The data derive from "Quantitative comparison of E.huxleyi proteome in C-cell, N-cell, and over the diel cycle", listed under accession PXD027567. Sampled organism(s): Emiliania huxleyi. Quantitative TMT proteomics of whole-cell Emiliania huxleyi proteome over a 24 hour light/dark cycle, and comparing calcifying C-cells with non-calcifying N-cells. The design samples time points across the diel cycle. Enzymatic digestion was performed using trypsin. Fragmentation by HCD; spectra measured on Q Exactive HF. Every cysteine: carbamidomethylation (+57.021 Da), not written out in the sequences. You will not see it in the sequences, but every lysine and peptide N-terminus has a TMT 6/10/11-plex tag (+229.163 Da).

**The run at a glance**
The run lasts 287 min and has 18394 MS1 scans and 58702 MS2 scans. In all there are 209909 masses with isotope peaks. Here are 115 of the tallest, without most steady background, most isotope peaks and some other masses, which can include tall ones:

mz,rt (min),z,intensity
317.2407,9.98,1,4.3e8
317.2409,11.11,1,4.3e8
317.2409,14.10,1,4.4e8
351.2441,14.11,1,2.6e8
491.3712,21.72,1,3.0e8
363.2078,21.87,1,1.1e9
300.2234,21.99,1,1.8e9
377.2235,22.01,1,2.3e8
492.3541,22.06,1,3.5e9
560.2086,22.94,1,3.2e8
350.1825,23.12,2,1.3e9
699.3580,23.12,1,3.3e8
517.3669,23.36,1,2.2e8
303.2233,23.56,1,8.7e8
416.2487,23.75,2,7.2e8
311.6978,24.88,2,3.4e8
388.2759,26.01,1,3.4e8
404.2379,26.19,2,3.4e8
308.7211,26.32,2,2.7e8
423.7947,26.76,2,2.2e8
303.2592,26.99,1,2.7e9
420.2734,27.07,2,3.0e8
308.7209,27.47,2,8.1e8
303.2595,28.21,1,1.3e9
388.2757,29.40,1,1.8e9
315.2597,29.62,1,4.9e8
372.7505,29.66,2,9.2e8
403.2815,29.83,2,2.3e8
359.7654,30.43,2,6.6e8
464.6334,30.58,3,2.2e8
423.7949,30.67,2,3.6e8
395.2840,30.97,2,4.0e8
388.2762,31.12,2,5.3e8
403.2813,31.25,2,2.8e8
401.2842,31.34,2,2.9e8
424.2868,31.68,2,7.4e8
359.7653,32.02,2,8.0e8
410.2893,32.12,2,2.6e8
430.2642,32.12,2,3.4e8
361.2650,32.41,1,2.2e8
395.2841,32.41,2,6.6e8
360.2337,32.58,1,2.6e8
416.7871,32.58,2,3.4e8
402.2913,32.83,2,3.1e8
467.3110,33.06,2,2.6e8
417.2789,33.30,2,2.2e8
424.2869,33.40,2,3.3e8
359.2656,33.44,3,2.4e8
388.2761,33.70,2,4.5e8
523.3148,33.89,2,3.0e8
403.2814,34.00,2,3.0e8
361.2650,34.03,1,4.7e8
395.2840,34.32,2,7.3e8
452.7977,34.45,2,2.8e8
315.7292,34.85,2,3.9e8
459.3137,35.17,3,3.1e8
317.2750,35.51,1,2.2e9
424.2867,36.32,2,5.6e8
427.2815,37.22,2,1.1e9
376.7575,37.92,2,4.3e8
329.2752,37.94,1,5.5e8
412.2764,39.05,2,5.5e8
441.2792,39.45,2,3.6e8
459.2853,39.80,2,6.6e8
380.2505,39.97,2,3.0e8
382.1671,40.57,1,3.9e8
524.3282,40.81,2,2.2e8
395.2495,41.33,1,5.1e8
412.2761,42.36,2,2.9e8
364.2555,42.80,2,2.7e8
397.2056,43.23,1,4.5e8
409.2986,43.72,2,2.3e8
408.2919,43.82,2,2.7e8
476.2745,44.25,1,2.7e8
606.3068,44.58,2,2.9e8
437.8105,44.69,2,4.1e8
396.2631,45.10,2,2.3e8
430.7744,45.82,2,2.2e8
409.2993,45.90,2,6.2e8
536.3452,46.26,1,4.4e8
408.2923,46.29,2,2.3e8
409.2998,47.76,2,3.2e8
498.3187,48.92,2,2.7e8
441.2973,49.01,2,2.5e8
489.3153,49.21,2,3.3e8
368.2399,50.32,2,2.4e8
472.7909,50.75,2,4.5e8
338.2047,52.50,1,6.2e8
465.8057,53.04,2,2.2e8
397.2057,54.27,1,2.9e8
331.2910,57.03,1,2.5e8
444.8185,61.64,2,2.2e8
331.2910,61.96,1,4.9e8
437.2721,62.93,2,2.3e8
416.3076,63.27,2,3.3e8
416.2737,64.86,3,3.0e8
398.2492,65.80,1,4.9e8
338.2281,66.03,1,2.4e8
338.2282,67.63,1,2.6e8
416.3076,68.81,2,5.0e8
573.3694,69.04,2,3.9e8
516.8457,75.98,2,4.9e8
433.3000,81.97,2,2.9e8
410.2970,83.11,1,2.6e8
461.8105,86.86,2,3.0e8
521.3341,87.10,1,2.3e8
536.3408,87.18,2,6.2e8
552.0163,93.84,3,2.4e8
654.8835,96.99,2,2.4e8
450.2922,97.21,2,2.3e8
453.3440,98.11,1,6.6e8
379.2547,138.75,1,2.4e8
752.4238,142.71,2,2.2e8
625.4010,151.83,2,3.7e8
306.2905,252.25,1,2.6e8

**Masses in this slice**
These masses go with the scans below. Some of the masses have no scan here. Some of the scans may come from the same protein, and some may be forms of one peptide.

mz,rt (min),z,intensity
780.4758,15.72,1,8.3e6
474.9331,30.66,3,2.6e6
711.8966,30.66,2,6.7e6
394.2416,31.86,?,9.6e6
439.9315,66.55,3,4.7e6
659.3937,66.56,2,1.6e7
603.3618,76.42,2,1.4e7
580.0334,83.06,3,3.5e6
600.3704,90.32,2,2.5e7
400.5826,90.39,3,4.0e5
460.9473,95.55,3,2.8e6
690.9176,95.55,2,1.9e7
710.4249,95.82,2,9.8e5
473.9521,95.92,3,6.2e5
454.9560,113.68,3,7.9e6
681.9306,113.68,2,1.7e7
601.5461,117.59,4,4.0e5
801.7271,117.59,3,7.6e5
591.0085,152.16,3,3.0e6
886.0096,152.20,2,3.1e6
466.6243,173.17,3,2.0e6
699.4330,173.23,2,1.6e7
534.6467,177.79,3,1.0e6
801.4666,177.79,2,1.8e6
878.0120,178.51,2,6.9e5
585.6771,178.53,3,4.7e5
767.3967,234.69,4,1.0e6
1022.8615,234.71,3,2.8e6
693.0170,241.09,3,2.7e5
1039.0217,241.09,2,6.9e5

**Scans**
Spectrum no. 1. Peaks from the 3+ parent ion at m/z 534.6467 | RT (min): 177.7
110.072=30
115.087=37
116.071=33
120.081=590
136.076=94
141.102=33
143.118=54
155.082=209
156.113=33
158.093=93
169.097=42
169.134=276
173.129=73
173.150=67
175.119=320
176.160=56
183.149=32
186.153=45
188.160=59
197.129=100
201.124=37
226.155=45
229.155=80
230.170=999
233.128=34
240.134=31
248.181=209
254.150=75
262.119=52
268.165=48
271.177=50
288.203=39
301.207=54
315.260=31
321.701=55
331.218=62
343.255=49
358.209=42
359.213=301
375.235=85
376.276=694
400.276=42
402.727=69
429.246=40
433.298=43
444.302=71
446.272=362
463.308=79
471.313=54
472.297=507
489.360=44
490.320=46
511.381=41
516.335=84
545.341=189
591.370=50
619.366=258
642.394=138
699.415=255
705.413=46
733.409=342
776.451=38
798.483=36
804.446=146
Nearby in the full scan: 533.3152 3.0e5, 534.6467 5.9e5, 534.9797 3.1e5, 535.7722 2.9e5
Call: ELFNAVGPVASIR, 99%
Protein: Polyadenylate-binding protein (PABP1, R1DHZ4)
Peak identities: 120.08 (immonium F), 155.08 (int. GP), 158.09 (y(1)-NH3), 169.13 (int. PV-CO), 173.13 (int. SI-CO), 175.12 (y(1)), 197.13 (int. PV), 201.12 (int. SI), 230.17 (whole tag), 254.15 (int. VGP), 262.12 (int. FN), 268.17 (int. PVA), 271.18 (y(2)-NH3), 288.20 (y(2)), 321.70 (y(6) 2+), 331.22 (a(1)), 358.21 (y(3)-NH3), 359.21 (b(1)), 375.24 (y(3)), 429.25 (y(4)-NH3), 444.30 (a(2)), 446.27 (y(4)), 472.30 (b(2)), 545.34 (y(5)), 591.37 (a(3)), 619.37 (b(3)), 642.39 (y(6)), 699.42 (y(7)), 705.41 (a(4)), 733.41 (b(4)), 776.45 (a(5)), 798.48 (y(8)), 804.45 (b(5))

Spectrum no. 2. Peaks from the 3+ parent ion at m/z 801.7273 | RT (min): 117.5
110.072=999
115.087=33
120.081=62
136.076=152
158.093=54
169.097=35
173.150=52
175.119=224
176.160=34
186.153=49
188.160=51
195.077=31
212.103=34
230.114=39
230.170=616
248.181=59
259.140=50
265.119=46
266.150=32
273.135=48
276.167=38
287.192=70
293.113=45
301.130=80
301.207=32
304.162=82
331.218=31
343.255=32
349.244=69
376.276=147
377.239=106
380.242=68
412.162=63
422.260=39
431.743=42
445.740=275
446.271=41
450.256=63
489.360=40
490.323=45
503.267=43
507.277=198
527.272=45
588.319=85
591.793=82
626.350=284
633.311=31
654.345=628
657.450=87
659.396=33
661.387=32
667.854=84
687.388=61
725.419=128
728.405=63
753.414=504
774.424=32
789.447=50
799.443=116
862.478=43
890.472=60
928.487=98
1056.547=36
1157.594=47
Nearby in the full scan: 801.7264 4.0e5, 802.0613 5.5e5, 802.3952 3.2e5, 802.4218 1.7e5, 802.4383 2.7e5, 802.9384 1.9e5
Call: GYGFVHYETQEAAQM[+15.9949]AVTR, 99%
Protein: Polyadenylate-binding protein (PABP1, R1DHZ4)
Peak identities: 110.07 (immonium H), 120.08 (immonium F), 136.08 (immonium Y), 158.09 (y(1)-NH3), 175.12 (y(1)), 212.10 (int. TQ-H2O), 230.11 (int. TQ), 230.17 (whole tag), 259.14 (y(2)-NH3), 265.12 (int. YE-CO), 273.14 (int. HY-CO), 276.17 (y(2)), 287.19 (b(1)), 293.11 (int. YE), 301.13 (int. HY), 422.26 (a(2)), 445.74 (b(6) 2+), 446.27 (y(4)), 450.26 (b(2)), 507.28 (b(3)), 527.27 (b(7) 2+), 591.79 (b(8) 2+), 626.35 (a(4)), 633.31 (b(9)-H2O 2+), 654.35 (b(4)), 725.42 (a(5)), 728.41 (y(7)-CH4SO), 753.41 (b(5)), 799.44 (y(8)-CH4SO), 862.48 (a(6)), 890.47 (b(6)), 928.49 (y(9)-CH4SO), 1056.55 (y(10)-CH4SO), 1157.59 (y(11)-CH4SO)

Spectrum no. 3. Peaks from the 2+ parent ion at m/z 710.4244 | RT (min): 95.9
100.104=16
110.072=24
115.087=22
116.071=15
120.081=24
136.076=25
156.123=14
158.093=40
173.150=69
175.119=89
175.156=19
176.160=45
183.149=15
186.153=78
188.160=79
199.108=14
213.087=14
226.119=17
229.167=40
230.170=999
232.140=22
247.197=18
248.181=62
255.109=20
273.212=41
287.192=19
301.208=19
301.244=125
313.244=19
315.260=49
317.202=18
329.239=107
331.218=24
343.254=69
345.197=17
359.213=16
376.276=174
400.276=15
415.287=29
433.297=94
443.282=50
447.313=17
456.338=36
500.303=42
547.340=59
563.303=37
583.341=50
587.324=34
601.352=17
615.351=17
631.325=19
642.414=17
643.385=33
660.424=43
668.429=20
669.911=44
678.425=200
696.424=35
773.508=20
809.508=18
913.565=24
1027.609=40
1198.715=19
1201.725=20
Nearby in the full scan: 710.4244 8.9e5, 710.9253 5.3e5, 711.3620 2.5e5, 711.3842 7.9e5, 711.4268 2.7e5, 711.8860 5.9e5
Call: VNGM[+15.9949]LLNGK, 99%
Protein: Polyadenylate-binding protein (PABP1, R1DHZ4)
Peak identities: 230.17 (whole tag), 301.24 (a(1)), 329.24 (b(1)), 376.28 (y(1)), 415.29 (a(2)), 433.30 (y(2)), 443.28 (b(2)), 500.30 (b(3)), 547.34 (y(3)), 583.34 (b(4)-CH4SO), 642.41 (y(4)-H2O), 660.42 (y(4)), 678.43 (precursor-CH4SO 2+), 696.42 (b(5)-CH4SO), 773.51 (y(5)), 809.51 (b(6)-CH4SO), 913.57 (y(7)-CH4SO), 1027.61 (y(8)-CH4SO)

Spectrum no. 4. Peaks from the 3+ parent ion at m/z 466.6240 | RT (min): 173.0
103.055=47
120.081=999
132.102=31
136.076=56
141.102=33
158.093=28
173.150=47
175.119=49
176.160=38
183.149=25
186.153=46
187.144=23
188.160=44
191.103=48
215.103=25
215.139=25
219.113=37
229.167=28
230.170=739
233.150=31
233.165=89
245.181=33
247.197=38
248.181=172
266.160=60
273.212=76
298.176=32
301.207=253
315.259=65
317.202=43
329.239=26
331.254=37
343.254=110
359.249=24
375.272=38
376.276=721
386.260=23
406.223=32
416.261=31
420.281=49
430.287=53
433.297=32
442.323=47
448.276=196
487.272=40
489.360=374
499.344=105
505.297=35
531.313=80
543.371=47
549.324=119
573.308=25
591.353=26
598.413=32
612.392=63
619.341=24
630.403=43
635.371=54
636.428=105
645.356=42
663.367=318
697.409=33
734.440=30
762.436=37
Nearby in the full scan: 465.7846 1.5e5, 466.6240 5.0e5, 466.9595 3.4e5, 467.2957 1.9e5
Call: AFTNVFIK, 99%
Protein: Polyadenylate-binding protein (PABP1, R1DHZ4)
Peak identities: 120.08 (immonium F), 230.17 (whole tag), 245.18 (y(2) 2+), 273.21 (a(1)), 301.21 (b(1)), 359.25 (y(1)-NH3), 376.28 (y(1)), 420.28 (a(2)), 448.28 (b(2)), 489.36 (y(2)), 531.31 (b(3)-H2O), 549.32 (b(3)), 635.37 (a(4)), 636.43 (y(3)), 645.36 (b(4)-H2O), 663.37 (b(4)), 734.44 (a(5)), 762.44 (b(5))

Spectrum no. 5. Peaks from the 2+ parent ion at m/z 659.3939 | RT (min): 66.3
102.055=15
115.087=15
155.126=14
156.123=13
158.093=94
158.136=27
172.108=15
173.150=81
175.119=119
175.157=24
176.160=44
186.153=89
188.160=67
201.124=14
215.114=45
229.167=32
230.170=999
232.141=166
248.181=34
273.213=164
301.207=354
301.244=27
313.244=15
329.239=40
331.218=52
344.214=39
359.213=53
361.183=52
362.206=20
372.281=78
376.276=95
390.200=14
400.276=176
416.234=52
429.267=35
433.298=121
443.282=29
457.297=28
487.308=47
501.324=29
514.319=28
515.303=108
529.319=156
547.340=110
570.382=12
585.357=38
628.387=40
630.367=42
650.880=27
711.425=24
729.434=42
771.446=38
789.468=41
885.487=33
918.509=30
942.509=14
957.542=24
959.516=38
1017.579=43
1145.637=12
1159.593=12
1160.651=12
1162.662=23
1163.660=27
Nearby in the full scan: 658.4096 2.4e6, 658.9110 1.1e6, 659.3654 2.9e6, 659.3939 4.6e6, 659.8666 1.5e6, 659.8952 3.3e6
Call: AVEELNGK, 99%
Protein: Polyadenylate-binding protein (PABP1, R1DHZ4)
Peak identities: 102.06 (immonium E), 230.17 (whole tag), 273.21 (a(1)), 301.21 (b(1)), 372.28 (a(2)), 376.28 (y(1)), 400.28 (b(2)), 433.30 (y(2)), 501.32 (a(3)), 529.32 (b(3)), 547.34 (y(3)), 650.88 (precursor-NH3 2+), 771.45 (b(5)), 789.47 (y(5)), 885.49 (b(6)), 918.51 (y(6)), 942.51 (b(7)), 1017.58 (y(7))
Probable second peptide in the scan: EGVITVEEGR (2+, m/z 659.37): 175.12 (y(1)), 232.14 (y(2)), 361.18 (y(3)), 416.23 (b(2)), 515.30 (b(3)), 628.39 (b(4)), 729.43 (b(5)), 957.54 (b(7)), 959.52 (y(9))

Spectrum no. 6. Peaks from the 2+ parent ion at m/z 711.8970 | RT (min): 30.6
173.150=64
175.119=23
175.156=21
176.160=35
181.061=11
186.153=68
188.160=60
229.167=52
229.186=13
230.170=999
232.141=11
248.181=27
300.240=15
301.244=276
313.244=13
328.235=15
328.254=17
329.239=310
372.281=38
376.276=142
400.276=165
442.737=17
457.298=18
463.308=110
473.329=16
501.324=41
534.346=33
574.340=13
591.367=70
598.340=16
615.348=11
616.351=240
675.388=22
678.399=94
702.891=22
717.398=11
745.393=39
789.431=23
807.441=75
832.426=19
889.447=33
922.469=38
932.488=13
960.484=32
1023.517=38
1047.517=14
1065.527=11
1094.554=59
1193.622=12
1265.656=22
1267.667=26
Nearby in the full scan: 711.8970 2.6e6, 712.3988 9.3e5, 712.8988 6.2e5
Call: VATDESGASK, 99%
Protein: Polyadenylate-binding protein (PABP1, R1DHZ4)
Peak identities: 230.17 (whole tag), 301.24 (a(1)), 329.24 (b(1)), 372.28 (a(2)), 376.28 (y(1)), 400.28 (b(2)), 463.31 (y(2)), 473.33 (a(3)), 501.32 (b(3)), 534.35 (y(3)), 574.34 (y(4)-NH3), 591.37 (y(4)), 598.34 (b(4)-H2O), 616.35 (b(4)), 678.40 (y(5)), 702.89 (precursor-H2O 2+), 717.40 (a(5)), 745.39 (b(5)), 789.43 (y(6)-H2O), 807.44 (y(6)), 832.43 (b(6)), 889.45 (b(7)), 922.47 (y(7)), 932.49 (a(8)), 960.48 (b(8)), 1023.52 (y(8)), 1047.52 (b(9)), 1094.55 (y(9))

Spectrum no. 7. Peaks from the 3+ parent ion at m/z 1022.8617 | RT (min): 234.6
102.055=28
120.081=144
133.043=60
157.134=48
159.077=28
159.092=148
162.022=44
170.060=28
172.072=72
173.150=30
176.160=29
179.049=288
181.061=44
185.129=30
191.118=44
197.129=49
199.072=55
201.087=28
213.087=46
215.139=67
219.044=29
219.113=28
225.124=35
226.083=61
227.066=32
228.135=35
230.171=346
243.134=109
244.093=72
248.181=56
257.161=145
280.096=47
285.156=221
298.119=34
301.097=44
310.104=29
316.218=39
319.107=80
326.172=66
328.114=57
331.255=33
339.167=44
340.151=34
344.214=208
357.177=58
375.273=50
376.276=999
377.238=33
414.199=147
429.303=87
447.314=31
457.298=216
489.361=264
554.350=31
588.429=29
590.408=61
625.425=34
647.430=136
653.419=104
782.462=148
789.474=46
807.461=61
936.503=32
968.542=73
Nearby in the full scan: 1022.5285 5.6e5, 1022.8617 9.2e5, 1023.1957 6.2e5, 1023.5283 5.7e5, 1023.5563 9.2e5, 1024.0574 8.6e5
Call: NLPVEWEDTELNELFAECGTIK selected as M+1, 98%
Protein: Polyadenylate-binding protein (PABP1, R1DHZ4)
Peak identities: 102.06 (immonium E), 120.08 (immonium F), 133.04 (immonium C(cam)), 159.08 (int. GT), 159.09 (immonium W), 191.12 (int. FA-CO), 197.13 (int. PV), 201.09 (int. AE), 215.14 (int. TI), 219.11 (int. FA), 225.12 (int. EL-H2O), 226.08 (int. NE-H2O), 228.14 (int. LN), 230.17 (whole tag), 243.13 (int. EL), 244.09 (int. NE), 301.10 (int. CGT-H2O), 316.22 (a(1)), 319.11 (int. CGT), 326.17 (int. PVE), 339.17 (int. ELN-H2O), 344.21 (b(1)), 357.18 (int. ELN), 376.28 (y(1)), 429.30 (a(2)), 457.30 (b(2)), 489.36 (y(2)), 554.35 (b(3)), 590.41 (y(3)), 625.43 (a(4)), 647.43 (y(4)), 653.42 (b(4)), 782.46 (b(5)), 807.46 (y(5)), 936.50 (y(6)), 968.54 (b(6))

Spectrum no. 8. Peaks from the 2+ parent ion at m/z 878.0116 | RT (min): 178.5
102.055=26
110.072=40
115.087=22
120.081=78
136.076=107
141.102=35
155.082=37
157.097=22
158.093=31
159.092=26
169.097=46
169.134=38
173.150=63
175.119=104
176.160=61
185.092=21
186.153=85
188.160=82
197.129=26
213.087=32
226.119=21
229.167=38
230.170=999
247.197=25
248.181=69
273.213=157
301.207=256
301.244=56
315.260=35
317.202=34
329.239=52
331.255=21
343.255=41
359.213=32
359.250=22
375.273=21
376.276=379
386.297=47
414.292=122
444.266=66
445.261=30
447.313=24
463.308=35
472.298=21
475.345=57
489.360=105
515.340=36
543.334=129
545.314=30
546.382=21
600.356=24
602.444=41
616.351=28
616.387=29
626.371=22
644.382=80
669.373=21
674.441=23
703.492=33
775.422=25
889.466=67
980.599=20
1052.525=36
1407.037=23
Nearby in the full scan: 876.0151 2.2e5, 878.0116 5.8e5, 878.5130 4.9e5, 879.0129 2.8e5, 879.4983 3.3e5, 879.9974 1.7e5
Call: ALETMNYTLIK, 99%
Protein: Polyadenylate-binding protein (PABP1, R1DHZ4)
Peak identities: 102.06 (immonium E), 136.08 (immonium Y), 230.17 (whole tag), 273.21 (a(1)), 301.21 (b(1)), 359.25 (y(1)-NH3), 376.28 (y(1)), 386.30 (a(2)), 414.29 (b(2)), 489.36 (y(2)), 515.34 (a(3)), 543.33 (b(3)), 602.44 (y(3)), 616.39 (a(4)), 626.37 (b(4)-H2O), 644.38 (b(4)), 703.49 (y(4)), 775.42 (b(5)), 889.47 (b(6)), 980.60 (y(6)), 1052.53 (b(7))

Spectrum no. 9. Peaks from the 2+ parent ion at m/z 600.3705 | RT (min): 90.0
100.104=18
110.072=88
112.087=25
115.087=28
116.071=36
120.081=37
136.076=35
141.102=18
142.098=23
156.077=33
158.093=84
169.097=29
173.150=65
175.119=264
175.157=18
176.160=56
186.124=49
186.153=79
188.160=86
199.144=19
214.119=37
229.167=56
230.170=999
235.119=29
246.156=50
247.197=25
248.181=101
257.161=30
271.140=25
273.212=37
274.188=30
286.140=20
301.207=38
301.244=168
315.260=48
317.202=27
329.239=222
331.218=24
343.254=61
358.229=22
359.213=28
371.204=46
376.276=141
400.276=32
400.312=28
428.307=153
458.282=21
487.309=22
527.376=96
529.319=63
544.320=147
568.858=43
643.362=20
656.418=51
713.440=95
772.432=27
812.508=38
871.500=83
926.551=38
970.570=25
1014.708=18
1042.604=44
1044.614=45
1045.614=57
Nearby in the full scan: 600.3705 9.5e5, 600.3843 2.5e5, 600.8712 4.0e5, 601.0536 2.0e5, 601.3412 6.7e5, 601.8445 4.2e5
Call: VVVEGVNVR, 99%
Protein: Large ribosomal subunit protein uL24 C-terminal domain-containing protein (EMIHUDRAFT_70861, R1DMI6)
Peak identities: 112.09 (immonium R-NH3), 158.09 (y(1)-NH3), 175.12 (y(1)), 230.17 (whole tag), 257.16 (y(2)-NH3), 271.14 (int. GVN), 274.19 (y(2)), 286.14 (int. VEG), 301.24 (a(1)), 329.24 (b(1)), 371.20 (y(3)-NH3), 400.31 (a(2)), 428.31 (b(2)), 527.38 (b(3)), 544.32 (y(5)), 656.42 (b(4)), 713.44 (b(5)), 772.43 (y(7)), 812.51 (b(6)), 871.50 (y(8)), 926.55 (b(7))

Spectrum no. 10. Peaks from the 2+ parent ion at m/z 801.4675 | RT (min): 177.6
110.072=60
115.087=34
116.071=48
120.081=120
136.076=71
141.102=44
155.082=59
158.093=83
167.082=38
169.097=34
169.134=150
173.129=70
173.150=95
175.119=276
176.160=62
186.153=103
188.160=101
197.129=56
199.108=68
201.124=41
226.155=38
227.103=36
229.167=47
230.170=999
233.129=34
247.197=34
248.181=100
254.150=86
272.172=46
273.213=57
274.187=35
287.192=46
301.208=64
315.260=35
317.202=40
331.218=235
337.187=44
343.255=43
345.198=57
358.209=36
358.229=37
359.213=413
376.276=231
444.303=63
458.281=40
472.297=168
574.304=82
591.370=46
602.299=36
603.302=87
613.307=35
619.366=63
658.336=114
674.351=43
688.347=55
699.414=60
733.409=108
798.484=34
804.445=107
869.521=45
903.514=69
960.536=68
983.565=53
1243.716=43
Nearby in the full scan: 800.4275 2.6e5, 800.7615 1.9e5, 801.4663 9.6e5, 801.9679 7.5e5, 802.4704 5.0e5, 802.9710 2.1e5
The same neutral mass as scan 1, in a different charge state and at about the same time. The peaks in common include that scan's b(1), b(2), b(3), b(4), b(5), y(1), y(7) and y(8).
Call: ELFNAVGPVASIR, 99%
Protein: Polyadenylate-binding protein (PABP1, R1DHZ4)
Peak identities: 120.08 (immonium F), 158.09 (y(1)-NH3), 175.12 (y(1)), 230.17 (whole tag), 254.15 (int. VGP), 331.22 (a(1)), 358.21 (y(3)-NH3), 359.21 (b(1)), 444.30 (a(2)), 472.30 (b(2)), 591.37 (a(3)), 619.37 (b(3)), 699.41 (y(7)), 733.41 (b(4)), 798.48 (y(8)), 804.45 (b(5)), 869.52 (y(9)), 903.51 (b(6)), 960.54 (b(7)), 983.57 (y(10)), 1243.72 (y(12))

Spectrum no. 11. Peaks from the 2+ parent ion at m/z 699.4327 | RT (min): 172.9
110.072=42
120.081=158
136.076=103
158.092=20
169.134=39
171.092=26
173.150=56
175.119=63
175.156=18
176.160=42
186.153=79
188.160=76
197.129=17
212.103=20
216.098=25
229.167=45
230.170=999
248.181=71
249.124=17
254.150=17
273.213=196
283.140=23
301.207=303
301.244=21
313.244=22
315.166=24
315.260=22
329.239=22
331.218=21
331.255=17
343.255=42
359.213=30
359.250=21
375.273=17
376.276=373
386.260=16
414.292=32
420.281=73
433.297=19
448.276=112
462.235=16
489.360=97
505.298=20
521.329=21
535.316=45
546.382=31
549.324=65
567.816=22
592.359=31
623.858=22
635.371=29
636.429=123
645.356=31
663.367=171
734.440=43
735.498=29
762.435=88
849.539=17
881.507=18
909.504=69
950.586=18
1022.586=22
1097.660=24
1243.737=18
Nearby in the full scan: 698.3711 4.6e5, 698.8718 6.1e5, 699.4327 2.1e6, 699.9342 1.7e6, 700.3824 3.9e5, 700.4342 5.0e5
Same neutral mass as scan 4, in a different charge state and at about the same time. The peaks in common include scan 4's b(1), b(2), b(3), b(4), b(5), y(1), y(2) and y(3).
Call: AFTNVFIK, 99%
Protein: Polyadenylate-binding protein (PABP1, R1DHZ4)
Peak identities: 120.08 (immonium F), 216.10 (int. TN), 230.17 (whole tag), 249.12 (int. FT), 273.21 (a(1)), 301.21 (b(1)), 315.17 (int. TNV), 359.25 (y(1)-NH3), 376.28 (y(1)), 420.28 (a(2)), 448.28 (b(2)), 462.24 (int. FTNV), 489.36 (y(2)), 521.33 (a(3)), 549.32 (b(3)), 635.37 (a(4)), 636.43 (y(3)), 645.36 (b(4)-H2O), 663.37 (b(4)), 734.44 (a(5)), 735.50 (y(4)), 762.44 (b(5)), 849.54 (y(5)), 881.51 (a(6)), 909.50 (b(6)), 950.59 (y(6)), 1022.59 (b(7)), 1097.66 (y(7))

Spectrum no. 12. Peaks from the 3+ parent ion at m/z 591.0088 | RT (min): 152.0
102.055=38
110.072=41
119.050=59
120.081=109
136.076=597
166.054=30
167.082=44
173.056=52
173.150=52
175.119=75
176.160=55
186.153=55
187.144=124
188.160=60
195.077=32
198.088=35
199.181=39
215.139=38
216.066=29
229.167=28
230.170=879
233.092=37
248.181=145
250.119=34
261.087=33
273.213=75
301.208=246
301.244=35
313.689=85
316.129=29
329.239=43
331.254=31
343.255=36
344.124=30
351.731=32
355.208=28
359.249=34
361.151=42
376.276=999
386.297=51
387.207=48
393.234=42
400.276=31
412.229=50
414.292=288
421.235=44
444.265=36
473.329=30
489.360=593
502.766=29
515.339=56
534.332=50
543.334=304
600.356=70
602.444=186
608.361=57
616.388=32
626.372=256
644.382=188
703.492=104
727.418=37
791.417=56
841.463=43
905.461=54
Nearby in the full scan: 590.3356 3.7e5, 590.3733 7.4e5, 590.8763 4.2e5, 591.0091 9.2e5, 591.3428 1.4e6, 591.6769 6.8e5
Against scan 8, the neutral mass is about 16.00 Da heavier. The peaks in common include that scan's b(1), b(2), b(3), b(4), y(1), y(2), y(3) and y(4). Moved by the same mass: scan 8's b(5) to 791.42, b(6) to 905.46.
Call: ALETM[+15.9949]NYTLIK, 99%
Protein: Polyadenylate-binding protein (PABP1, R1DHZ4)
Peak identities: 102.06 (immonium E), 136.08 (immonium Y), 187.14 (int. TL-CO), 215.14 (int. TL), 230.17 (whole tag), 273.21 (a(1)), 301.21 (b(1)), 359.25 (y(1)-NH3), 376.28 (y(1)), 386.30 (a(2)), 414.29 (b(2)), 489.36 (y(2)), 515.34 (a(3)), 543.33 (b(3)), 602.44 (y(3)), 616.39 (a(4)), 626.37 (b(4)-H2O), 644.38 (b(4)), 703.49 (y(4)), 727.42 (b(5)-CH4SO), 791.42 (b(5)), 841.46 (b(6)-CH4SO), 905.46 (b(6))

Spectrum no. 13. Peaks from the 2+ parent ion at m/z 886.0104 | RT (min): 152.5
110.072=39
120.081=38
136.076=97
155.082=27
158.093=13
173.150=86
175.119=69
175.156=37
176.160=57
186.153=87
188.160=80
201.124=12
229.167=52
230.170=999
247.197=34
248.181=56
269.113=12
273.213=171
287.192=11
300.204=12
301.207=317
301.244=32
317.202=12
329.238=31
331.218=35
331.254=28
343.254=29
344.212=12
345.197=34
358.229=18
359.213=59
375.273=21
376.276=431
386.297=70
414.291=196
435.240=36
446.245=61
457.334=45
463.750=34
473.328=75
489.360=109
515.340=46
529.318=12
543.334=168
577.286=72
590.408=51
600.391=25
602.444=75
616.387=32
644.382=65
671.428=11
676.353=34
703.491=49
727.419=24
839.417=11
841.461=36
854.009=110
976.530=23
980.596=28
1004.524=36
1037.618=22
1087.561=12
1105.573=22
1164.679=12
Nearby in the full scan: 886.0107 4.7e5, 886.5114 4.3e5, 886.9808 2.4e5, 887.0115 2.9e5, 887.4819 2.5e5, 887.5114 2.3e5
The same neutral mass as scan 12, at another charge and at about the same time. Shared peaks include that scan's b(1), b(2), b(3), b(4), y(1), y(2), y(3) and y(4).
Call: ALETM[+15.9949]NYTLIK, 99%
Protein: Polyadenylate-binding protein (PABP1, R1DHZ4)
Peak identities: 136.08 (immonium Y), 230.17 (whole tag), 273.21 (a(1)), 301.21 (b(1)), 376.28 (y(1)), 386.30 (a(2)), 414.29 (b(2)), 489.36 (y(2)), 515.34 (a(3)), 543.33 (b(3)), 602.44 (y(3)), 616.39 (a(4)), 644.38 (b(4)), 703.49 (y(4)), 727.42 (b(5)-CH4SO), 841.46 (b(6)-CH4SO), 854.01 (precursor-CH4SO 2+), 980.60 (y(6)), 1004.52 (b(7)-CH4SO), 1105.57 (b(8)-CH4SO), 1164.68 (y(8)-CH4SO)

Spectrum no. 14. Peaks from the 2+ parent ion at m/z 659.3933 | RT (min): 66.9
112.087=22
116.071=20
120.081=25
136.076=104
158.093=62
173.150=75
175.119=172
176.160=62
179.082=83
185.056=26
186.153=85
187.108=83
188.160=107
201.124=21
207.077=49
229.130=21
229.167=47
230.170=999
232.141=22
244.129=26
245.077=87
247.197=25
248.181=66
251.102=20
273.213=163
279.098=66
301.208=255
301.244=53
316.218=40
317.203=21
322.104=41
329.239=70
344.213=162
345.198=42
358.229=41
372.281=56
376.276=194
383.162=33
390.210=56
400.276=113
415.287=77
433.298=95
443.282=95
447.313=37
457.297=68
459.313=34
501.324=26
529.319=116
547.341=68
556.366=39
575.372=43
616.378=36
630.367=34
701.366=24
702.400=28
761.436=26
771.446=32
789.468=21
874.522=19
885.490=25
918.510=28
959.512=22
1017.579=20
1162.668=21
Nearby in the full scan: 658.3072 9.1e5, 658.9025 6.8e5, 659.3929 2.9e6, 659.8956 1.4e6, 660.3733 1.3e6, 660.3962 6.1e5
Same precursor as scan 5. The peaks in common include scan 5's b(5), b(6), y(1), y(2), y(3), y(5), y(6) and y(7).
Call: AVEELNGK, 99%
Protein: Polyadenylate-binding protein (PABP1, R1DHZ4)
Peak identities: 230.17 (whole tag), 273.21 (a(1)), 301.21 (b(1)), 372.28 (a(2)), 376.28 (y(1)), 400.28 (b(2)), 415.29 (y(2)-H2O), 433.30 (y(2)), 501.32 (a(3)), 529.32 (b(3)), 547.34 (y(3)), 771.45 (b(5)), 789.47 (y(5)), 885.49 (b(6)), 918.51 (y(6)), 1017.58 (y(7))

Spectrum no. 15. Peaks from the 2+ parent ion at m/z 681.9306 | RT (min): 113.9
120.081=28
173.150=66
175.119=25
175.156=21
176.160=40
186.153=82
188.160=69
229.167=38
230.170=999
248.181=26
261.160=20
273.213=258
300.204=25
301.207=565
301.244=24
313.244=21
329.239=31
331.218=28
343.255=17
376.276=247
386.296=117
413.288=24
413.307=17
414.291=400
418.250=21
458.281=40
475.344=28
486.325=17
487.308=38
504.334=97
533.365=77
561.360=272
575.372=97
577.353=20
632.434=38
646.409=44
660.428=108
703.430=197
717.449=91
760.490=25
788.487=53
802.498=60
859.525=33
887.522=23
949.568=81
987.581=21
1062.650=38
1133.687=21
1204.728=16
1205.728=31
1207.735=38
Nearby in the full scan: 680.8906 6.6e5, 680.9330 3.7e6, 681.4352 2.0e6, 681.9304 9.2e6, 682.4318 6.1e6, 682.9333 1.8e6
Call: AIFVGAAQK, 99%
Protein: Polyadenylate-binding protein (PABP1, R1DHZ4)
Peak identities: 120.08 (immonium F), 230.17 (whole tag), 261.16 (int. IF), 273.21 (a(1)), 301.21 (b(1)), 376.28 (y(1)), 386.30 (a(2)), 414.29 (b(2)), 486.33 (y(2)-H2O), 487.31 (y(2)-NH3), 504.33 (y(2)), 533.37 (a(3)), 561.36 (b(3)), 575.37 (y(3)), 632.43 (a(4)), 646.41 (y(4)), 660.43 (b(4)), 703.43 (y(5)), 717.45 (b(5)), 760.49 (a(6)), 788.49 (b(6)), 802.50 (y(6)), 859.53 (b(7)), 949.57 (y(7)), 987.58 (b(8)), 1062.65 (y(8))

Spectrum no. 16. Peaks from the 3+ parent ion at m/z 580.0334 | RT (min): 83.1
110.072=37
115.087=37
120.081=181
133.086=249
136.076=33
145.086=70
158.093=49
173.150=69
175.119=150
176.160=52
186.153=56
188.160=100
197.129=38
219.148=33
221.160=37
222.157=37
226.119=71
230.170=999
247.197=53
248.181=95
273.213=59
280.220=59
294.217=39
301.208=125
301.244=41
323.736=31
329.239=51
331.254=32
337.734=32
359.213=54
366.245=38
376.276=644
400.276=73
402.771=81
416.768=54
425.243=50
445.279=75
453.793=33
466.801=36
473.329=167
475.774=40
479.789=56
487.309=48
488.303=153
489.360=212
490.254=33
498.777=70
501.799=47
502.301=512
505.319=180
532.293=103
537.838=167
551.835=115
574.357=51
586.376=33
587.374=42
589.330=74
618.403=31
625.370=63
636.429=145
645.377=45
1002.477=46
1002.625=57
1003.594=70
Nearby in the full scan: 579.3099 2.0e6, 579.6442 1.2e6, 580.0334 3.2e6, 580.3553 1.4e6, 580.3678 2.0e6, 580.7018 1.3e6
Call: KSGTGNVFIK, 99%
Protein: Polyadenylate-binding protein (PABP1, R1DHZ4)
Peak identities: 120.08 (immonium F), 230.17 (whole tag), 294.22 (b(1) 2+), 337.73 (b(2) 2+), 366.25 (b(3) 2+), 376.28 (y(1)), 416.77 (b(4) 2+), 445.28 (b(5) 2+), 489.36 (y(2)), 502.30 (b(6) 2+), 551.84 (b(7) 2+), 574.36 (precursor-NH3 3+), 625.37 (b(8) 2+), 636.43 (y(3)), 1003.59 (b(6))

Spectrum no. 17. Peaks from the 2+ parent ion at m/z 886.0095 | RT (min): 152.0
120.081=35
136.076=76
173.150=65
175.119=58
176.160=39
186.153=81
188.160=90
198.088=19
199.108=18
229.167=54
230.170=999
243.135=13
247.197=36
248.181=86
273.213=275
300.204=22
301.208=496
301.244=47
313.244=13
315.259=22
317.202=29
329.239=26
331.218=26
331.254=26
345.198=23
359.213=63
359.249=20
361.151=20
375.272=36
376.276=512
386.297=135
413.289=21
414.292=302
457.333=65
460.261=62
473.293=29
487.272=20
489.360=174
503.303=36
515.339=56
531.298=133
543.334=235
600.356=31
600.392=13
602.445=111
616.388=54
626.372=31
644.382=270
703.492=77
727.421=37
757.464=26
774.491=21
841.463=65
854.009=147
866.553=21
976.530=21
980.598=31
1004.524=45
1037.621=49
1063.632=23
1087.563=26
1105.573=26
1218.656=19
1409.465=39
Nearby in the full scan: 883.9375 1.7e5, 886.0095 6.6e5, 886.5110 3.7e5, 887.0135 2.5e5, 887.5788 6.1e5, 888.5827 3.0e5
Same neutral mass as scan 12, at another charge and at about the same time. Recurring here: scan 12's b(1), b(2), b(3), b(4), y(1), y(2), y(3) and y(4).
Call: ALETM[+15.9949]NYTLIK, 99%
Protein: Polyadenylate-binding protein (PABP1, R1DHZ4)
Peak identities: 136.08 (immonium Y), 230.17 (whole tag), 243.14 (int. LE), 273.21 (a(1)), 301.21 (b(1)), 359.25 (y(1)-NH3), 376.28 (y(1)), 386.30 (a(2)), 414.29 (b(2)), 489.36 (y(2)), 515.34 (a(3)), 543.33 (b(3)), 602.45 (y(3)), 616.39 (a(4)), 626.37 (b(4)-H2O), 644.38 (b(4)), 703.49 (y(4)), 727.42 (b(5)-CH4SO), 841.46 (b(6)-CH4SO), 854.01 (precursor-CH4SO 2+), 866.55 (y(5)), 980.60 (y(6)), 1004.52 (b(7)-CH4SO), 1063.63 (y(7)-CH4SO), 1105.57 (b(8)-CH4SO), 1218.66 (b(9)-CH4SO)

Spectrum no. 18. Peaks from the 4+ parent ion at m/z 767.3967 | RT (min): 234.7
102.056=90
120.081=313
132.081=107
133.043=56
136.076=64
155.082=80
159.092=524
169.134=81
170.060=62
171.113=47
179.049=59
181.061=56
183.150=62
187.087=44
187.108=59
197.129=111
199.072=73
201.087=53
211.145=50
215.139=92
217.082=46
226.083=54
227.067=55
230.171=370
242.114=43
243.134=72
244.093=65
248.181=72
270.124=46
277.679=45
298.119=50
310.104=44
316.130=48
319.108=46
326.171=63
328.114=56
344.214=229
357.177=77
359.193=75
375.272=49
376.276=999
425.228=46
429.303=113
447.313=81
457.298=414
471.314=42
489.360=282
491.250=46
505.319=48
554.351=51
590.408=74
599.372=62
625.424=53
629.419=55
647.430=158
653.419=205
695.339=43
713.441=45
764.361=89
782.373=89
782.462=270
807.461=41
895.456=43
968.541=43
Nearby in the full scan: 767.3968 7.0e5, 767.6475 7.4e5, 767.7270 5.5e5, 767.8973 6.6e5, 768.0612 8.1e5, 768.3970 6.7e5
Call: NLPVEWEDTELNELFAECGTIK selected as M+1, 99%
Protein: Polyadenylate-binding protein (PABP1, R1DHZ4)
Peak identities: 102.06 (immonium E), 120.08 (immonium F), 133.04 (immonium C(cam)), 159.09 (immonium W), 169.13 (int. PV-CO), 183.15 (int. LP-CO), 197.13 (int. PV), 199.07 (int. DT-H2O), 201.09 (int. AE), 211.15 (int. LP), 215.14 (int. TI), 217.08 (int. DT), 226.08 (int. NE-H2O), 230.17 (whole tag), 243.13 (int. EL), 244.09 (int. NE), 298.12 (int. EW-H2O), 316.13 (int. EW), 319.11 (int. CGT), 326.17 (int. PVE), 344.21 (b(1)), 357.18 (int. ELN), 376.28 (y(1)), 429.30 (a(2)), 457.30 (b(2)), 489.36 (y(2)), 554.35 (b(3)), 590.41 (y(3)), 625.42 (a(4)), 629.42 (y(4)-H2O), 647.43 (y(4)), 653.42 (b(4)), 782.46 (b(5)), 807.46 (y(5)), 968.54 (b(6))

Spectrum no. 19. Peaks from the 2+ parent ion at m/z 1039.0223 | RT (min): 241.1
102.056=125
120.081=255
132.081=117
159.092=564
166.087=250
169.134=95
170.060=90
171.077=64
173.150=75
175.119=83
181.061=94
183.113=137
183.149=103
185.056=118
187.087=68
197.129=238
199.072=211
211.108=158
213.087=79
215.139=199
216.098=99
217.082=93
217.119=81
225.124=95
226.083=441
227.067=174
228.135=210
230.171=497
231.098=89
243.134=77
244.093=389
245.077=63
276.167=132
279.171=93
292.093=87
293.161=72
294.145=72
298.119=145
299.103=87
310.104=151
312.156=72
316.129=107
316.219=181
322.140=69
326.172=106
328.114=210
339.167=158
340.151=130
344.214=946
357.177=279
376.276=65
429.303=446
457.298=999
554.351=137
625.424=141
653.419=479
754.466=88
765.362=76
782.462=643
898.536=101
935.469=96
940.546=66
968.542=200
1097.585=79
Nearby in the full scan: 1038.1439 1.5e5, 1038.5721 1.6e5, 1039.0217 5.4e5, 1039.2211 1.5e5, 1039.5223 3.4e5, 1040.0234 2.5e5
Call: NLPVEWEDTELNELF, 99%
Protein: Polyadenylate-binding protein (PABP1, R1DHZ4)
Peak identities: 102.06 (immonium E), 120.08 (immonium F), 159.09 (immonium W), 166.09 (y(1)), 169.13 (int. PV-CO), 197.13 (int. PV), 199.07 (int. DT-H2O), 213.09 (int. TE-H2O), 215.14 (int. EL-CO), 216.10 (int. NE-CO), 217.08 (int. DT), 225.12 (int. EL-H2O), 226.08 (int. NE-H2O), 227.07 (int. ED-H2O), 228.14 (int. LN), 230.17 (whole tag), 231.10 (int. TE), 243.13 (int. EL), 244.09 (int. NE), 245.08 (int. ED), 279.17 (y(2)), 298.12 (int. EW-H2O), 316.13 (int. EW), 316.22 (a(1)), 326.17 (int. PVE), 339.17 (int. ELN-H2O), 344.21 (b(1)), 357.18 (int. ELN), 429.30 (a(2)), 457.30 (b(2)), 554.35 (b(3)), 625.42 (a(4)), 653.42 (b(4)), 754.47 (a(5)), 782.46 (b(5)), 940.55 (a(6)), 968.54 (b(6)), 1097.59 (b(7))

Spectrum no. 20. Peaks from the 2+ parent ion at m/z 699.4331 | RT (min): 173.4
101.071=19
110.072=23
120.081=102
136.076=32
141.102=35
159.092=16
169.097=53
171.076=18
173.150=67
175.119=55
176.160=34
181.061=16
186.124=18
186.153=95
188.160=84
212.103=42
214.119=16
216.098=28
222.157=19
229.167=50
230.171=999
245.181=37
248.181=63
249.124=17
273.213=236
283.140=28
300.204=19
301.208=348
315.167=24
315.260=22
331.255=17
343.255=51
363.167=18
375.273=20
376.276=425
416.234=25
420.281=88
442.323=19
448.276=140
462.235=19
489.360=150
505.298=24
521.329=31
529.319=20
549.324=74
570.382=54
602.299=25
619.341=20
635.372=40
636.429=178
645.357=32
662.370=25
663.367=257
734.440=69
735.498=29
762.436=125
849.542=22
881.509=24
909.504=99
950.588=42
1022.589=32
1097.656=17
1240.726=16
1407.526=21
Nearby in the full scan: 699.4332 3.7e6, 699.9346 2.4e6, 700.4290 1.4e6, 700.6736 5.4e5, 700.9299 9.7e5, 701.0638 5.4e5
Same precursor as scan 11. The peaks in common include scan 11's b(7), y(1), y(2), y(3), y(4), y(5), y(6) and y(7).
Call: AFTNVFIK, 99%
Protein: Polyadenylate-binding protein (PABP1, R1DHZ4)
Peak identities: 120.08 (immonium F), 186.12 (int. NV-CO), 214.12 (int. NV), 216.10 (int. TN), 230.17 (whole tag), 249.12 (int. FT), 273.21 (a(1)), 301.21 (b(1)), 315.17 (int. TNV), 363.17 (int. FTN), 376.28 (y(1)), 420.28 (a(2)), 448.28 (b(2)), 462.24 (int. FTNV), 489.36 (y(2)), 521.33 (a(3)), 549.32 (b(3)), 635.37 (a(4)), 636.43 (y(3)), 645.36 (b(4)-H2O), 663.37 (b(4)), 734.44 (a(5)), 735.50 (y(4)), 762.44 (b(5)), 849.54 (y(5)), 881.51 (a(6)), 909.50 (b(6)), 950.59 (y(6)), 1022.59 (b(7)), 1097.66 (y(7))

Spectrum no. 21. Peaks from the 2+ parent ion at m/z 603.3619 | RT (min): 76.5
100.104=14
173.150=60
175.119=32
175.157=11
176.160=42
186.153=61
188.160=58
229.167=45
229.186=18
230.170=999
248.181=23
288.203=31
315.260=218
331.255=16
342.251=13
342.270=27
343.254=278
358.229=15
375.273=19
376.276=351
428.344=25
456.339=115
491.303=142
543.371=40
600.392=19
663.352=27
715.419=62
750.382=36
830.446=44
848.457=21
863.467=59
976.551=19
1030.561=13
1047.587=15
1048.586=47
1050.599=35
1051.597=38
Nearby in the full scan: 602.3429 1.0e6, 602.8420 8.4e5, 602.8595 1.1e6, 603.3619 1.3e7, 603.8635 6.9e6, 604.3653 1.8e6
Call: ILSGDDK, 95%; or LLSGDDK, 5%
I/L variants: identical fragment masses.
Protein: Large ribosomal subunit protein uL24 C-terminal domain-containing protein (EMIHUDRAFT_70861, R1DMI6)
Peak identities, assuming the first: 230.17 (whole tag), 315.26 (a(1)), 343.25 (b(1)), 376.28 (y(1)), 428.34 (a(2)), 456.34 (b(2)), 491.30 (y(2)), 543.37 (b(3)), 600.39 (b(4)), 663.35 (y(4)), 715.42 (b(5)), 750.38 (y(5)), 830.45 (b(6)), 863.47 (y(6))

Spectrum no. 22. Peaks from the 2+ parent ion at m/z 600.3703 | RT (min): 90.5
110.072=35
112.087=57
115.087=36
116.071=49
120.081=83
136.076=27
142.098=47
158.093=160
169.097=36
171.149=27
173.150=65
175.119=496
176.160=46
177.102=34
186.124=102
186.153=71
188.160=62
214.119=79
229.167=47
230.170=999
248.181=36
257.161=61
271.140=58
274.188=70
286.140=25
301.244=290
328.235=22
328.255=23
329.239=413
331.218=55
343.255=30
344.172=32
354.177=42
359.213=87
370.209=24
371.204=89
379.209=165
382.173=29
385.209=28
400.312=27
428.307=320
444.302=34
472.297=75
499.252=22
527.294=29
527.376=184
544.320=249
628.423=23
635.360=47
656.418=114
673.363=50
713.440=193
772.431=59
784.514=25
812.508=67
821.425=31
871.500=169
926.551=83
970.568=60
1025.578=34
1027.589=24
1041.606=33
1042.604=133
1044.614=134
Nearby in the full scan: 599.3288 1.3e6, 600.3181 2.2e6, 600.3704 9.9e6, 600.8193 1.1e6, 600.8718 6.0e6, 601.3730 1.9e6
The same precursor as scan 9. Shared peaks include scan 9's b(5), b(6), b(7), y(1), y(2), y(5), y(7) and y(8).
Call: VVVEGVNVR, 99%
Protein: Large ribosomal subunit protein uL24 C-terminal domain-containing protein (EMIHUDRAFT_70861, R1DMI6)
Peak identities: 112.09 (immonium R-NH3), 158.09 (y(1)-NH3), 175.12 (y(1)), 186.12 (int. VN-CO), 214.12 (int. VN), 230.17 (whole tag), 257.16 (y(2)-NH3), 271.14 (int. GVN), 274.19 (y(2)), 286.14 (int. VEG), 301.24 (a(1)), 329.24 (b(1)), 370.21 (int. GVNV), 371.20 (y(3)-NH3), 385.21 (int. VVEG), 400.31 (a(2)), 428.31 (b(2)), 527.29 (y(5)-NH3), 527.38 (b(3)), 544.32 (y(5)), 628.42 (a(4)), 656.42 (b(4)), 673.36 (y(6)), 713.44 (b(5)), 772.43 (y(7)), 784.51 (a(6)), 812.51 (b(6)), 871.50 (y(8)), 926.55 (b(7))

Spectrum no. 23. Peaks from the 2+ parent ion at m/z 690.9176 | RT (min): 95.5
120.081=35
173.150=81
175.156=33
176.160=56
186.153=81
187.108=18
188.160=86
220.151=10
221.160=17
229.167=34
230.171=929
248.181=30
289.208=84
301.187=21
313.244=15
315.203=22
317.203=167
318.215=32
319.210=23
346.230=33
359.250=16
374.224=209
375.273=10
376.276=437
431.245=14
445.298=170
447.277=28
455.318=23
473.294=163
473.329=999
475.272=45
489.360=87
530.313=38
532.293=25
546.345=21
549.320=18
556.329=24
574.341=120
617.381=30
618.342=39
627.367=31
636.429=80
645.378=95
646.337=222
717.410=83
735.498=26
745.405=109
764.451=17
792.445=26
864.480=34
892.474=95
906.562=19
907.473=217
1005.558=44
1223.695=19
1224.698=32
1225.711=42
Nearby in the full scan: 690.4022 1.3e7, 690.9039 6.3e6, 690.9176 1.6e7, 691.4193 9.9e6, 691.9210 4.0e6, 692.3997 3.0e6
Relative to scan 16, this peptide measures about 357.26 Da lighter. Shared peaks include that scan's y(1), y(2) and y(3). Shifted by that mass: that scan's b(6) to 646.34 (b(5) here).
Call: SGTGNVFIK, 99%
Protein: Polyadenylate-binding protein (PABP1, R1DHZ4)
Peak identities: 120.08 (immonium F), 230.17 (whole tag), 289.21 (a(1)), 317.20 (b(1)), 346.23 (a(2)), 359.25 (y(1)-NH3), 374.22 (b(2)), 376.28 (y(1)), 447.28 (a(3)), 475.27 (b(3)), 489.36 (y(2)), 532.29 (b(4)), 618.34 (a(5)), 636.43 (y(3)), 646.34 (b(5)), 717.41 (a(6)), 735.50 (y(4)), 745.41 (b(6)), 864.48 (a(7)), 892.47 (b(7)), 906.56 (y(6)), 1005.56 (b(8))

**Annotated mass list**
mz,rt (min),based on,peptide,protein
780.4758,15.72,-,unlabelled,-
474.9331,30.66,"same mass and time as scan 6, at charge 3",VATDESGASK,PABP1
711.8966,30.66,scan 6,VATDESGASK,PABP1
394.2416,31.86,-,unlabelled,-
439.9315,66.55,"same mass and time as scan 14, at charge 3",AVEELNGK,PABP1
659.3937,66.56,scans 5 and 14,AVEELNGK,PABP1
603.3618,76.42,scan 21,ILSGDDK,Large ribosomal subunit protein uL24 C-terminal domain-containing protein (R1DMI6)
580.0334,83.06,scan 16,KSGTGNVFIK,PABP1
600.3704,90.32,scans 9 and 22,VVVEGVNVR,Large ribosomal subunit protein uL24 C-terminal domain-containing protein (R1DMI6)
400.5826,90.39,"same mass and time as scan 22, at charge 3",VVVEGVNVR,Large ribosomal subunit protein uL24 C-terminal domain-containing protein (R1DMI6)
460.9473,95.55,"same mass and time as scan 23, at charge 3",SGTGNVFIK,PABP1
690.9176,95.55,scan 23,SGTGNVFIK,PABP1
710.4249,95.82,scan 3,VNGM[+15.9949]LLNGK,PABP1
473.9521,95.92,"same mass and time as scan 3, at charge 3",VNGM[+15.9949]LLNGK,PABP1
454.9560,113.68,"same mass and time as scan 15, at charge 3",AIFVGAAQK,PABP1
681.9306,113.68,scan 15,AIFVGAAQK,PABP1
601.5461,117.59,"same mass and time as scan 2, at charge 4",GYGFVHYETQEAAQM[+15.9949]AVTR,PABP1
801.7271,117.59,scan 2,GYGFVHYETQEAAQM[+15.9949]AVTR,PABP1
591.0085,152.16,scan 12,ALETM[+15.9949]NYTLIK,PABP1
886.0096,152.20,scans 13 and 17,ALETM[+15.9949]NYTLIK,PABP1
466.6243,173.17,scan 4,AFTNVFIK,PABP1
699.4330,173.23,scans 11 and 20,AFTNVFIK,PABP1
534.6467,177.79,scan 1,ELFNAVGPVASIR,PABP1
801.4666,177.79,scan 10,ELFNAVGPVASIR,PABP1
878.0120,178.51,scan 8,ALETMNYTLIK,PABP1
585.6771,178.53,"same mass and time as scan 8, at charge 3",ALETMNYTLIK,PABP1
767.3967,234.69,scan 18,NLPVEWEDTELNELFAECGTIK selected as M+1,PABP1
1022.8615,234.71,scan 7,NLPVEWEDTELNELFAECGTIK selected as M+1,PABP1
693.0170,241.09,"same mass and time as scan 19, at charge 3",NLPVEWEDTELNELF,PABP1
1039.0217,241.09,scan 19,NLPVEWEDTELNELF,PABP1

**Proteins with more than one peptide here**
- Scans 1, 2, 3, 4, 5, 6, 7, 8, 10, 11, 12, 13, 14, 15, 16, 17, 18, 19, 20 and 23: 12 peptides of Polyadenylate-binding protein (PABP1, R1DHZ4). These scans cover residues 26-38, 65-75, 92-101, 127-164, 185-214, 243-250 and 256-264 of its 628 residues.
- Scans 9, 21 and 22: 2 peptides of Large ribosomal subunit protein uL24 C-terminal domain-containing protein (EMIHUDRAFT_70861, R1DMI6). These scans cover residues 51-57 and 70-78 of its 122 residues.